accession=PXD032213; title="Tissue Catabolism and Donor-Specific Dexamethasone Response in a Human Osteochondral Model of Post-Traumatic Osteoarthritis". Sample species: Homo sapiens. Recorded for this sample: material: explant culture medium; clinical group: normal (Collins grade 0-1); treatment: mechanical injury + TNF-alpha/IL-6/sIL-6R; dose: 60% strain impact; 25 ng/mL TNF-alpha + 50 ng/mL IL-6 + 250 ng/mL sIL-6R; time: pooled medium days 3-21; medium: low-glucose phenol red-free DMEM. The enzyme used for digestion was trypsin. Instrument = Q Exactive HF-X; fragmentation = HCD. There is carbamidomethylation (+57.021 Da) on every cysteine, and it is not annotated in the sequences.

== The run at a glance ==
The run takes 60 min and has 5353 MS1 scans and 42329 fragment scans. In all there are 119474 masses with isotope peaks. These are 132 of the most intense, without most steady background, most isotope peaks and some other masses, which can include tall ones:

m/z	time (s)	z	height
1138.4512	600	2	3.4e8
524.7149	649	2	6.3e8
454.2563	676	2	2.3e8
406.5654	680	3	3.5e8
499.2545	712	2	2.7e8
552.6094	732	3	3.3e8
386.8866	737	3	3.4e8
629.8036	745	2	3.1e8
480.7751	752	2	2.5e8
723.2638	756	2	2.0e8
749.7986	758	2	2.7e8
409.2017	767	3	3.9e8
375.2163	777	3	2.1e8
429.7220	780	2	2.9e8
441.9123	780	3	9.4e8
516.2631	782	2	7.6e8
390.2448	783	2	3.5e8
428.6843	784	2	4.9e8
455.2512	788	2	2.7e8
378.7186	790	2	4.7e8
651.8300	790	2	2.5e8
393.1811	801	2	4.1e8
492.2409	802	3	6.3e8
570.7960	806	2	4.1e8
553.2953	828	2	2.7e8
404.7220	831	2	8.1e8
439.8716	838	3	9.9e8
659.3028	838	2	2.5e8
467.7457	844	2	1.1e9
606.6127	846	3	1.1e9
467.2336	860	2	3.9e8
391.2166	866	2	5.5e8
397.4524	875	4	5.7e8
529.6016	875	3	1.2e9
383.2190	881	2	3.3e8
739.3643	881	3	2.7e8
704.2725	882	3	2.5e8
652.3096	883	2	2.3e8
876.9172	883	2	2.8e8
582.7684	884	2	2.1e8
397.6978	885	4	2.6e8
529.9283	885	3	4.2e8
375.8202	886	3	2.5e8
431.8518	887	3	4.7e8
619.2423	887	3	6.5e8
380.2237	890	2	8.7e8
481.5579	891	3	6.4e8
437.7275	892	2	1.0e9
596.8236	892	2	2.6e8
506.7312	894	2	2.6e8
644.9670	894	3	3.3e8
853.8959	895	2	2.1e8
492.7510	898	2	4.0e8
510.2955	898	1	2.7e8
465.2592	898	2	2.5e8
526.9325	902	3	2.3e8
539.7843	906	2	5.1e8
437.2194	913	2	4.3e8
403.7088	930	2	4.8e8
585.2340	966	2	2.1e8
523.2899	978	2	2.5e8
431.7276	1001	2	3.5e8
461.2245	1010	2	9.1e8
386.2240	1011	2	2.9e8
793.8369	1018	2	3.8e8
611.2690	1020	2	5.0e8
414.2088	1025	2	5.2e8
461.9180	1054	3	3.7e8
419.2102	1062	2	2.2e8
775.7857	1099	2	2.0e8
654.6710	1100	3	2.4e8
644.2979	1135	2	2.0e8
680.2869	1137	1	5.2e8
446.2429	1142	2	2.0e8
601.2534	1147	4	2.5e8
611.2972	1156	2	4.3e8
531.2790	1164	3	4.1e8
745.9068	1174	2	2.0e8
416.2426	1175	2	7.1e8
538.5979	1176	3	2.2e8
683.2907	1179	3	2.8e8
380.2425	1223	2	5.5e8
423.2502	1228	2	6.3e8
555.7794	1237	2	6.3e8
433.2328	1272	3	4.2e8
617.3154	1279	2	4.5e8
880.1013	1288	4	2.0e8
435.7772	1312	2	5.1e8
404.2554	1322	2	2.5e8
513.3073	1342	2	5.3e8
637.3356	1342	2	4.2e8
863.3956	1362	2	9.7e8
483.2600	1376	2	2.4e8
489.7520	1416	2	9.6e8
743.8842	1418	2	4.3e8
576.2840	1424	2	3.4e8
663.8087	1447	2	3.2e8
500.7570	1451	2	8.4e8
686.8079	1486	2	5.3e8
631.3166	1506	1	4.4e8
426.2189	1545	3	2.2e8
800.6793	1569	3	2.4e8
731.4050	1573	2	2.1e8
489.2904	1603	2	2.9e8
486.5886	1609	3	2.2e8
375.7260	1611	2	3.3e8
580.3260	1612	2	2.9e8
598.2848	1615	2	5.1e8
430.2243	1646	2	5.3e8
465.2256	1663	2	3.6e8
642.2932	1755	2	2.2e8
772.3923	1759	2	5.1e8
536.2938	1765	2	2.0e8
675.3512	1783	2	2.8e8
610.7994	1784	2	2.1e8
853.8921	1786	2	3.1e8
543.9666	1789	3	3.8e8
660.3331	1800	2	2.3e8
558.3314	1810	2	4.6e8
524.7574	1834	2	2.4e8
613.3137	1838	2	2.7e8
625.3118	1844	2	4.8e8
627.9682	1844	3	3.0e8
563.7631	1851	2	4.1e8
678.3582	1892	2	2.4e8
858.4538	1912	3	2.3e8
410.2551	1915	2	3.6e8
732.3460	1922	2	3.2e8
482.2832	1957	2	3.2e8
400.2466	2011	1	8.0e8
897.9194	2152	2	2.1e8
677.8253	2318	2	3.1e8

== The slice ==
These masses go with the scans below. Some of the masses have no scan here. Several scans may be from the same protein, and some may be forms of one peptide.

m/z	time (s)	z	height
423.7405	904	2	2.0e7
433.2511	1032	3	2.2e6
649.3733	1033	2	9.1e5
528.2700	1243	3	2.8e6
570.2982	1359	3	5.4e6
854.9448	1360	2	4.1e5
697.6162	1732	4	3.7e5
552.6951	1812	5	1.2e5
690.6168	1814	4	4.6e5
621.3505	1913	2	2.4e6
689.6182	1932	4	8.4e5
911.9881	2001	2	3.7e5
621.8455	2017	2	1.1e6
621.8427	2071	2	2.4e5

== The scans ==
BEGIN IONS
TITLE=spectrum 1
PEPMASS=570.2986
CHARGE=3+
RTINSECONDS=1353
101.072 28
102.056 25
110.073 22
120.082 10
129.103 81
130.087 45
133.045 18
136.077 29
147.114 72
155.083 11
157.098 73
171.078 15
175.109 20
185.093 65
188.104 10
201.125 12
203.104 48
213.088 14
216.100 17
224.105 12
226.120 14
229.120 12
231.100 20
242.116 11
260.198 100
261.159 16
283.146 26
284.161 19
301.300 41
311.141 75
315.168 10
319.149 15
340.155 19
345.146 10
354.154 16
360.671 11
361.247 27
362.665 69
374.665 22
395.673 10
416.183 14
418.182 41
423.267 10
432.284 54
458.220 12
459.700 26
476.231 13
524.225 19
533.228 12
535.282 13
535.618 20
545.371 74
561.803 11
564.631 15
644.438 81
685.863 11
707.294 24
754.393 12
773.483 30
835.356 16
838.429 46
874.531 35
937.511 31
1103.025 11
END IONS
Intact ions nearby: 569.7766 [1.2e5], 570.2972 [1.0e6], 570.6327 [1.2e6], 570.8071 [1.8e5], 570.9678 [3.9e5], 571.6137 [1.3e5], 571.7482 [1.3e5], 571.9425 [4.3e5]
Top candidate: SPGPHCAQTEVIATLK
Assignment confidence: confident, 99%
Peak labels:
| m/z | ion |
|---|---|
| 147.114 | y1 |
| 260.198 | y2 |
| 361.247 | y3 |
| 432.284 | y4 |
| 545.371 | y5 |
| 644.438 | y6 |
| 773.483 | y7 |
| 874.531 | y8 |
| 685.863 | y12++ |
| 185.093 | b2 |
| 242.116 | b3 |
| 476.231 | b5 |
| 707.294 | b7 |
| 354.154 | b7++ |
| 835.356 | b8 |
| 418.182 | b8++ |
| 533.228 | b10++ |
| 129.103 | y1-H2O |
| 130.087 | y1-NH3 |
| 754.393 | y14-NH3++ |
| 224.105 | b3-H2O |
| 458.220 | b5-H2O |
| 345.146 | b7-H2O++ |
| 459.700 | b9-H2O++ |
| 524.225 | b10-H2O++ |
| 157.098 | a2 |
| 155.083 | internal-PG |
| 201.125 | internal-EV-CO |
| 203.104 | internal-TE-CO |
| 213.088 | internal-TE-H2O |
| 229.120 | internal-EV |
| 231.100 | internal-TE |
| 101.072 | imm(Q) |
| 102.056 | imm(E) |
| 110.073 | imm(H) |
| 133.045 | imm(C(cam)) |

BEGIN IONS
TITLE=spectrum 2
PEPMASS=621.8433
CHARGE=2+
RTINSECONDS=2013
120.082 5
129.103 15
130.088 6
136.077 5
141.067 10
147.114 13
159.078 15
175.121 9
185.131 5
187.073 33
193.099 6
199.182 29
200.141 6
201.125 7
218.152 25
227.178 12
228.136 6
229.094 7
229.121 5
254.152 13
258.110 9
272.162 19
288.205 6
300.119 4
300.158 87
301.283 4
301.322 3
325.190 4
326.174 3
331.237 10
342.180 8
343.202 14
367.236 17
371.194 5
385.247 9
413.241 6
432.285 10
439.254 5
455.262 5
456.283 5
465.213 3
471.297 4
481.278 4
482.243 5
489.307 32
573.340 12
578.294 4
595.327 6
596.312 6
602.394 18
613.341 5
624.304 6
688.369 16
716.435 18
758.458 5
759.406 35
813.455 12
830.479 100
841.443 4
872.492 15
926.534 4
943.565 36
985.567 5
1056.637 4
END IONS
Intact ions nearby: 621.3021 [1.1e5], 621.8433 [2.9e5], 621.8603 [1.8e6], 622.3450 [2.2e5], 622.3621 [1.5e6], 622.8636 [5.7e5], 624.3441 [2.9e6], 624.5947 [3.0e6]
Top candidate: AN[Deamidated]ALLAN[Deamidated]GVELR
Assignment confidence: confident, 99%
Peak labels:
| m/z | ion |
|---|---|
| 175.121 | y1 |
| 288.205 | y2 |
| 573.340 | y5 |
| 688.369 | y6 |
| 759.406 | y7 |
| 872.492 | y8 |
| 985.567 | y9 |
| 187.073 | b2 |
| 258.110 | b3 |
| 371.194 | b4 |
| 159.078 | a2 |
| 343.202 | a4 |

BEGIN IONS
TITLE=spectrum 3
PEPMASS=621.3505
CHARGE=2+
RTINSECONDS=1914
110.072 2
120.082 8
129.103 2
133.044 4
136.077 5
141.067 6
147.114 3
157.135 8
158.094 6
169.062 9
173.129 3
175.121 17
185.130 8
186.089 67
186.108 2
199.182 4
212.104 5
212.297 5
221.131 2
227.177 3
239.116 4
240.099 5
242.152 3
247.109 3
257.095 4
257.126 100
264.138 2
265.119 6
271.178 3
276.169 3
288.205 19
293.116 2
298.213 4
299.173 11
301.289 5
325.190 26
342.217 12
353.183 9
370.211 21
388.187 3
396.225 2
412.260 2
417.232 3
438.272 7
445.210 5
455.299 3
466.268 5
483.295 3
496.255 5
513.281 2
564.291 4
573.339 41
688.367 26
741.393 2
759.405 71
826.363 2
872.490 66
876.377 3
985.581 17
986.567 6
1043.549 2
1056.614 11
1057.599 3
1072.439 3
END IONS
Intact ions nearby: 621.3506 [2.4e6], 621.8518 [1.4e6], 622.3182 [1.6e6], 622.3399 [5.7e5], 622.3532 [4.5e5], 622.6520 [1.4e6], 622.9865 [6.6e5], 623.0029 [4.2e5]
Compared with scan 2, this peptide measures about 0.99 Da lighter. Recurring here: scan 2's y1, y2, y5, y6, y7, y8 and y9. Shifted by that mass: scan 2's b2 to 186.089, b3 to 257.126, b4 to 370.211.
Top candidate: ANALLAN[Deamidated]GVELR
Assignment confidence: confident, 99%
Peak labels:
| m/z | ion |
|---|---|
| 175.121 | y1 |
| 288.205 | y2 |
| 573.339 | y5 |
| 688.367 | y6 |
| 759.405 | y7 |
| 872.490 | y8 |
| 985.581 | y9 |
| 1056.614 | y10 |
| 186.089 | b2 |
| 257.126 | b3 |
| 370.211 | b4 |
| 483.295 | b5 |
| 271.178 | y2-NH3 |
| 741.393 | y7-H2O |
| 169.062 | b2-NH3 |
| 239.116 | b3-H2O |
| 240.099 | b3-NH3 |
| 353.183 | b4-NH3 |
| 466.268 | b5-NH3 |
| 158.094 | a2 |
| 342.217 | a4 |
| 455.299 | a5 |
| 157.135 | internal-AL-CO |
| 185.130 | internal-AL |
| 199.182 | internal-LL-CO |
| 227.177 | internal-LL |
| 298.213 | internal-ALL |
| 299.173 | internal-NAL |
| 412.260 | internal-NALL |

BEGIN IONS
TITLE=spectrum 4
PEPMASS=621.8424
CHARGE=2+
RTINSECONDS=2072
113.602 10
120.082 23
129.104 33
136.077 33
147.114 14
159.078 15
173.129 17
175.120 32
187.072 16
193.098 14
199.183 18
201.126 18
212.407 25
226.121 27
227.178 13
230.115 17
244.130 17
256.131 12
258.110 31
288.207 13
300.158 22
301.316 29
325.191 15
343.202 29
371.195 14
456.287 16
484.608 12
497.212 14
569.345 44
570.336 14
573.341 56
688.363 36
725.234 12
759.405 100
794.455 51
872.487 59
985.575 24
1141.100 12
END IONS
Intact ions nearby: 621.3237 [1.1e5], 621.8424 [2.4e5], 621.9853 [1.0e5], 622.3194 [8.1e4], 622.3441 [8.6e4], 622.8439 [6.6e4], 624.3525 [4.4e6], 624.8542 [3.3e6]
Same precursor as scan 2. The peaks in common include scan 2's b4, y1, y2, y5, y6, y7, y8 and y9.
Top candidate: AN[Deamidated]ALLAN[Deamidated]GVELR
Assignment confidence: confident, 98%
Peak labels:
| m/z | ion |
|---|---|
| 175.120 | y1 |
| 288.207 | y2 |
| 573.341 | y5 |
| 688.363 | y6 |
| 759.405 | y7 |
| 872.487 | y8 |
| 985.575 | y9 |
| 187.072 | b2 |
| 258.110 | b3 |
| 371.195 | b4 |
| 159.078 | a2 |
| 230.115 | a3 |
| 343.202 | a4 |
| 199.183 | internal-LL-CO |
| 227.178 | internal-LL |
| 300.158 | internal-N[Deamidated]AL |

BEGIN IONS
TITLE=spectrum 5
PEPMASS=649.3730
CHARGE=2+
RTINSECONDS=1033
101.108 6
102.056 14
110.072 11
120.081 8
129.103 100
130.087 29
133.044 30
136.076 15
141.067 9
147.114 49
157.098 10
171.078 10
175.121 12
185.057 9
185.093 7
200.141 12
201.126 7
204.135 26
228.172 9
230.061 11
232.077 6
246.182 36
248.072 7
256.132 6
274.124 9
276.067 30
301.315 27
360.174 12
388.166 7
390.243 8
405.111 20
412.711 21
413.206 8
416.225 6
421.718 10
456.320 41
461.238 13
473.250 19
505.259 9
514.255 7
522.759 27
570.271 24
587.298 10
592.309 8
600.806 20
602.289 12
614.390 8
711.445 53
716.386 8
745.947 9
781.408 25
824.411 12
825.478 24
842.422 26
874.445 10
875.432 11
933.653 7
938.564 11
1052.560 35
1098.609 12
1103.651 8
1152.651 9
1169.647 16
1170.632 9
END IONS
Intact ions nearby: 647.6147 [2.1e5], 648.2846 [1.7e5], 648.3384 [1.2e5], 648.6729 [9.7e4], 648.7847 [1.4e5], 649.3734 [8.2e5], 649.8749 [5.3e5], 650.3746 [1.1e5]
Top candidate: KACLNPASPIVK
Assignment confidence: confident, 99%
Peak labels:
| m/z | ion |
|---|---|
| 147.114 | y1 |
| 246.182 | y2 |
| 456.320 | y4 |
| 614.390 | y6 |
| 711.445 | y7 |
| 825.478 | y8 |
| 938.564 | y9 |
| 1098.609 | y10 |
| 1169.647 | y11 |
| 200.141 | b2 |
| 360.174 | b3 |
| 473.250 | b4 |
| 587.298 | b5 |
| 842.422 | b8 |
| 421.718 | b8++ |
| 1052.560 | b10 |
| 129.103 | y1-H2O |
| 130.087 | y1-NH3 |
| 228.172 | y2-H2O |
| 570.271 | b5-NH3 |
| 824.411 | b8-H2O |
| 412.711 | b8-H2O++ |
| 413.206 | b8-NH3++ |
| 461.238 | b9-H2O++ |
| 101.108 | a1 |
| 157.098 | internal-SP-CO |
| 185.093 | internal-SP |
| 232.077 | internal-AC |
| 256.132 | internal-PAS |
| 274.124 | internal-CL |
| 388.166 | internal-CLN |
| 133.044 | imm(C(cam)) |

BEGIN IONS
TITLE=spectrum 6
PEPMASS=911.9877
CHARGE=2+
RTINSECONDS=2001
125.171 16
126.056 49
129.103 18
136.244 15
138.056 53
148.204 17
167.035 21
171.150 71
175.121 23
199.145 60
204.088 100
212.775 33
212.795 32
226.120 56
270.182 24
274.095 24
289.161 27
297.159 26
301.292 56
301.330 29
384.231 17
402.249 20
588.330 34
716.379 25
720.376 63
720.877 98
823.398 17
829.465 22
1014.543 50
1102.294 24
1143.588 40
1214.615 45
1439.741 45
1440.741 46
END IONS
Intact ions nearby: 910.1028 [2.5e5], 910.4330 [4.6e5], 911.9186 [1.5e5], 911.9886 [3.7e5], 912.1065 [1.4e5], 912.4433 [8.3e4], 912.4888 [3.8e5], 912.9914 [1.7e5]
Top candidate: VVANPQAEGQLQWLNR
Assignment confidence: confident, 99%
Peak labels:
| m/z | ion |
|---|---|
| 175.121 | y1 |
| 289.161 | y2 |
| 402.249 | y3 |
| 588.330 | y4 |
| 716.379 | y5 |
| 829.465 | y6 |
| 1014.543 | y8 |
| 1143.588 | y9 |
| 1214.615 | y10 |
| 1439.741 | y12 |
| 720.376 | y12++ |
| 199.145 | b2 |
| 270.182 | b3 |
| 384.231 | b4 |
| 171.150 | a2 |
| 226.120 | internal-PQ |
| 297.159 | internal-PQA |
| 720.877 | y12++ 13C |
| 1440.741 | y12 13C |

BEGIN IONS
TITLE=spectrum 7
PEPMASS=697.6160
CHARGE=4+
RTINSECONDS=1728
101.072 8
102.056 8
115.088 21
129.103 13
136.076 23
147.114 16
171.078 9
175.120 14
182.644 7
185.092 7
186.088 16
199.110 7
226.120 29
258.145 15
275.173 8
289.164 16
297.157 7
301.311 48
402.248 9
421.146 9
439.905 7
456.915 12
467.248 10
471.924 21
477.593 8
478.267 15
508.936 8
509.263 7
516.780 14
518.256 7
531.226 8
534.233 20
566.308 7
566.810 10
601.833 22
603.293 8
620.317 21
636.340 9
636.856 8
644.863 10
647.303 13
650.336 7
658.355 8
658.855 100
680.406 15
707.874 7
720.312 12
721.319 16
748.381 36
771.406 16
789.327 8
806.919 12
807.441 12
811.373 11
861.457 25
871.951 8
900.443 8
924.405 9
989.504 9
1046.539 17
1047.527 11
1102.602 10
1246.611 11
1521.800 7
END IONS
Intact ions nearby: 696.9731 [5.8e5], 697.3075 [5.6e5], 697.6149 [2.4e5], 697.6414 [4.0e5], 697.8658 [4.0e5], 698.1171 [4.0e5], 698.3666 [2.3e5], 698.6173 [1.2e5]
Against scan 6, this peptide measures about 964.47 Da heavier. Recurring here: that scan's y1, y2 and y3.
Top candidate: TPSDKPVAHVVANPQAEGQLQW[Dioxidation]LNR
Assignment confidence: fairly confident, 90%
Peak labels:
| m/z | ion |
|---|---|
| 175.120 | y1 |
| 289.164 | y2 |
| 402.248 | y3 |
| 620.317 | y4 |
| 748.381 | y5 |
| 861.457 | y6 |
| 989.504 | y7 |
| 1046.539 | y8 |
| 1246.611 | y10 |
| 199.110 | b2 |
| 467.248 | b9++ |
| 516.780 | b10++ |
| 566.308 | b11++ |
| 601.833 | b12++ |
| 658.855 | b13++ |
| 471.924 | b14+++ |
| 771.406 | b15++ |
| 806.919 | b16++ |
| 603.293 | y4-NH3 |
| 650.336 | b13-NH3++ |
| 258.145 | a3 |
| 185.092 | internal-PS |
| 186.088 | internal-AN |
| 226.120 | internal-PQ |
| 297.157 | internal-PQA |
| 101.072 | imm(Q) |
| 102.056 | imm(E) |
| 566.810 | b11++ 13C |

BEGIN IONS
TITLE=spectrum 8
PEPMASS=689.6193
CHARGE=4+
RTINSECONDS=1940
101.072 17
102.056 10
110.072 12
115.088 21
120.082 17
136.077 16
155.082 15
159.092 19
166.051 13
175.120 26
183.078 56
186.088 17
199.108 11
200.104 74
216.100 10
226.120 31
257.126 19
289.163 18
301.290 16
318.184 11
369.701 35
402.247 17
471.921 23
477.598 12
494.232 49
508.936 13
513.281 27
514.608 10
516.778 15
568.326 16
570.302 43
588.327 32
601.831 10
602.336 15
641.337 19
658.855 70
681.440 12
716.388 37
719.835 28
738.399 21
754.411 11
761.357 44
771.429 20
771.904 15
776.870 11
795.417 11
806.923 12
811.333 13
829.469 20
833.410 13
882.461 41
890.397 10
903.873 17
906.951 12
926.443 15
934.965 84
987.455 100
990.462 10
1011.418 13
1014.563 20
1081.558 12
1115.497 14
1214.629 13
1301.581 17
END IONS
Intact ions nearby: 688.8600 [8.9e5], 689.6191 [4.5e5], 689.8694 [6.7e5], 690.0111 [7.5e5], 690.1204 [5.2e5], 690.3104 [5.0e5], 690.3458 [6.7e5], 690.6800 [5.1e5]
Compared with scan 7, this peptide measures about 31.99 Da lighter. Shared peaks include that scan's b10++, b12++, b13++, b14+++, b16++, y1, y2 and y3. Moved by the same mass: that scan's y4 to 588.327, y5 to 716.388, y6 to 829.469, y10 to 1214.629.
Top candidate: TPSDKPVAHVVANPQAEGQLQWLNR
Assignment confidence: confident, 99%
Peak labels:
| m/z | ion |
|---|---|
| 175.120 | y1 |
| 289.163 | y2 |
| 402.247 | y3 |
| 588.327 | y4 |
| 716.388 | y5 |
| 829.469 | y6 |
| 1214.629 | y10 |
| 199.108 | b2 |
| 516.778 | b10++ |
| 601.831 | b12++ |
| 658.855 | b13++ |
| 471.921 | b14+++ |
| 514.608 | b15+++ |
| 806.923 | b16++ |
| 101.072 | imm(Q) |
| 102.056 | imm(E) |
| 110.072 | imm(H) |
| 159.092 | imm(W) |
| 602.336 | b12++ 13C |
Another precursor seems to contribute: AQGFLLHWQPEGGQEQSR (3+), giving b2 200.104, b3 257.126, y7 761.357, y8 890.397, y9 987.455, b9 1081.558, y11 1301.581

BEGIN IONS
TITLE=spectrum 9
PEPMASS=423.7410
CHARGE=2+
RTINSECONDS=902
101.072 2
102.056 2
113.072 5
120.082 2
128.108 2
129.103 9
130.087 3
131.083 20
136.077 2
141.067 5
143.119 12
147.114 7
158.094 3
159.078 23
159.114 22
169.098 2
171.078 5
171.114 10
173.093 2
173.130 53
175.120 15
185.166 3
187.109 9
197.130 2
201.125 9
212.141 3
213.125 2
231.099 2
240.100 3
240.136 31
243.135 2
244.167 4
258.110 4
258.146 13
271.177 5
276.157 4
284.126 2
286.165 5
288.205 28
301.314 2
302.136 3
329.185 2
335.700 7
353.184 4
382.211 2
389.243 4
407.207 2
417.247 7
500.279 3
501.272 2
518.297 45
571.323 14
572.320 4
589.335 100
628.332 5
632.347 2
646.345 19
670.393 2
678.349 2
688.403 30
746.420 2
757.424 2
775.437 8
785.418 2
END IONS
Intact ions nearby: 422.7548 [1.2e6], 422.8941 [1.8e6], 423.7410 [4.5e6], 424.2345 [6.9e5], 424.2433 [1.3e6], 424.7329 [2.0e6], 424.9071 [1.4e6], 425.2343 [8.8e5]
Top candidate: ASVATELR
Assignment confidence: confident, 99%
Peak labels:
| m/z | ion |
|---|---|
| 175.120 | y1 |
| 288.205 | y2 |
| 417.247 | y3 |
| 518.297 | y4 |
| 589.335 | y5 |
| 688.403 | y6 |
| 775.437 | y7 |
| 159.078 | b2 |
| 258.146 | b3 |
| 329.185 | b4 |
| 158.094 | y1-NH3 |
| 271.177 | y2-NH3 |
| 501.272 | y4-NH3 |
| 571.323 | y5-H2O |
| 286.165 | y5-H2O++ |
| 670.393 | y6-H2O |
| 335.700 | y6-H2O++ |
| 757.424 | y7-H2O |
| 141.067 | b2-H2O |
| 240.136 | b3-H2O |
| 131.083 | a2 |
| 143.119 | internal-VA-CO |
| 159.114 | internal-SV-CO |
| 169.098 | internal-SV-H2O |
| 171.114 | internal-VA |
| 173.093 | internal-AT |
| 187.109 | internal-SV |
| 231.099 | internal-TE |
| 243.135 | internal-EL |
| 284.126 | internal-ATE-H2O |
| 302.136 | internal-ATE |
| 102.056 | imm(E) |

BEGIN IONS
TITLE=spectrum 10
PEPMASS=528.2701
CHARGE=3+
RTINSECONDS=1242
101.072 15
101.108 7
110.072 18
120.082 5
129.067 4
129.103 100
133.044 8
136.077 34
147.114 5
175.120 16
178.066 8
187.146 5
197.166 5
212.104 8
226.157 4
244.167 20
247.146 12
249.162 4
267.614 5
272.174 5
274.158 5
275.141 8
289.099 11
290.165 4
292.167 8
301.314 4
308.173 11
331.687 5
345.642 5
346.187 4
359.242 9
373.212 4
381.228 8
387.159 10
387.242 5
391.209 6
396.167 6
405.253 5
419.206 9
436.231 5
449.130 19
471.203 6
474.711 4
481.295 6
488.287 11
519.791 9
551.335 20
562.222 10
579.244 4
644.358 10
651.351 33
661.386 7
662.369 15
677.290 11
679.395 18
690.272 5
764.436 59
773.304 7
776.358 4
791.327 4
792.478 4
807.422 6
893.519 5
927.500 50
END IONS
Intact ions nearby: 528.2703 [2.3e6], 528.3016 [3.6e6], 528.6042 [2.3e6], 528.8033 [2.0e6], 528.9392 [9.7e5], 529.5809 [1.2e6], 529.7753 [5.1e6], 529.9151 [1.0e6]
Top candidate: CQCLQTLQGIHPK
Assignment confidence: confident, 99%
Peak labels:
| m/z | ion |
|---|---|
| 147.114 | y1 |
| 244.167 | y2 |
| 381.228 | y3 |
| 551.335 | y5 |
| 679.395 | y6 |
| 792.478 | y7 |
| 893.519 | y8 |
| 289.099 | b2 |
| 449.130 | b3 |
| 690.272 | b5 |
| 791.327 | b6 |
| 129.103 | y1-H2O |
| 226.157 | y2-H2O |
| 662.369 | y6-NH3 |
| 331.687 | y6-NH3++ |
| 133.044 | a1 |
| 308.173 | internal-GIH |
| 436.231 | internal-QGIH |
| 101.072 | imm(Q) |
| 101.108 | imm(K) |
| 110.072 | imm(H) |
Another precursor seems to contribute: KYLYEIAR (2+), giving y1 175.120, b2 292.167, y3 359.242, b3 405.253, y4 488.287, y5 651.351, y6 764.436, y7 927.500

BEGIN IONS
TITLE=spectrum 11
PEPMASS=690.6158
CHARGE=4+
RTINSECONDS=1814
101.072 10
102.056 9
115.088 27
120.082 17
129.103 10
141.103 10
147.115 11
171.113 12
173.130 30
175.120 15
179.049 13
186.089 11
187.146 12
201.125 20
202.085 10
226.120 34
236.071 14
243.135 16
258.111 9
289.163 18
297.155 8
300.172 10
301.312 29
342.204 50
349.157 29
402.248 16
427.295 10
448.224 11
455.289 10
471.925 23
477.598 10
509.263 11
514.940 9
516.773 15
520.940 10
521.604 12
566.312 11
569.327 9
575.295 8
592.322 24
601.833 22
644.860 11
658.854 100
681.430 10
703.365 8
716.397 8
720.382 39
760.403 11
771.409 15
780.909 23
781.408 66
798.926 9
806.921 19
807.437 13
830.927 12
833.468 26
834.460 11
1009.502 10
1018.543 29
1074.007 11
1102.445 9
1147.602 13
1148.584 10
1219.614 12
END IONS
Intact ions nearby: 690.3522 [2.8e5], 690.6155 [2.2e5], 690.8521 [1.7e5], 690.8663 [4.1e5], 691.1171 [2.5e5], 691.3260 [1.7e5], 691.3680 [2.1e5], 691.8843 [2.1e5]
Relative to scan 8, this peptide measures about 3.99 Da heavier. Shared peaks include that scan's b10++, b12++, b13++, b14+++, b16++, y1, y2 and y3. Moved by the same mass: that scan's y4 to 592.322, y5 to 720.382, y6 to 833.468.
Top candidate: TPSDKPVAHVVANPQAEGQLQW[Trp->Kynurenin]LNR
Assignment confidence: fairly confident, 90%
Peak labels:
| m/z | ion |
|---|---|
| 175.120 | y1 |
| 289.163 | y2 |
| 402.248 | y3 |
| 592.322 | y4 |
| 720.382 | y5 |
| 833.468 | y6 |
| 1018.543 | y8 |
| 1147.602 | y9 |
| 516.773 | b10++ |
| 566.312 | b11++ |
| 601.833 | b12++ |
| 658.854 | b13++ |
| 471.925 | b14+++ |
| 771.409 | b15++ |
| 806.921 | b16++ |
| 575.295 | y4-NH3 |
| 171.113 | a2 |
| 258.111 | internal-AEG |
| 297.155 | internal-PQA |
| 101.072 | imm(Q) |
| 102.056 | imm(E) |

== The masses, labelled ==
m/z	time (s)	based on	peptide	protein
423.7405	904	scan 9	ASVATELR	CXCL1
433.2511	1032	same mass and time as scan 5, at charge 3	KACLNPASPIVK	CXCL1
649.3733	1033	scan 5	KACLNPASPIVK	CXCL1
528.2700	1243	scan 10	CQCLQTLQGIHPK	CXCL1
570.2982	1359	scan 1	SPGPHCAQTEVIATLK	CXCL1 (or a close relative)
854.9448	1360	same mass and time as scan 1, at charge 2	SPGPHCAQTEVIATLK	CXCL1 (or a close relative)
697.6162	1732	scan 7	TPSDKPVAHVVANPQAEGQLQW[Dioxidation]LNR	TNF
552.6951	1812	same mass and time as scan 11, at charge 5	TPSDKPVAHVVANPQAEGQLQW[Trp->Kynurenin]LNR	TNF
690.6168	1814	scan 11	TPSDKPVAHVVANPQAEGQLQW[Trp->Kynurenin]LNR	TNF
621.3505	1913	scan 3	ANALLAN[Deamidated]GVELR	TNF
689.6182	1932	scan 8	TPSDKPVAHVVANPQAEGQLQWLNR	TNF
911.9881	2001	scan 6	VVANPQAEGQLQWLNR	TNF
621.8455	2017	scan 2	AN[Deamidated]ALLAN[Deamidated]GVELR	TNF
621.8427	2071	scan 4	AN[Deamidated]ALLAN[Deamidated]GVELR	TNF

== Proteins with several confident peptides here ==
- Scans 1, 5, 9 and 10: 4 peptides of Growth-regulated alpha protein (CXCL1, P09341). These scans cover residues 35-55, 64-79 and 83-94 of its 107 residues. 1 of the peptides could also come from a close relative.
- Scans 2, 3, 4, 6, 7, 8 and 11: 3 peptides of Tumor necrosis factor (TNF, P01375). These scans cover residues 83-107 and 109-120 of its 233 residues.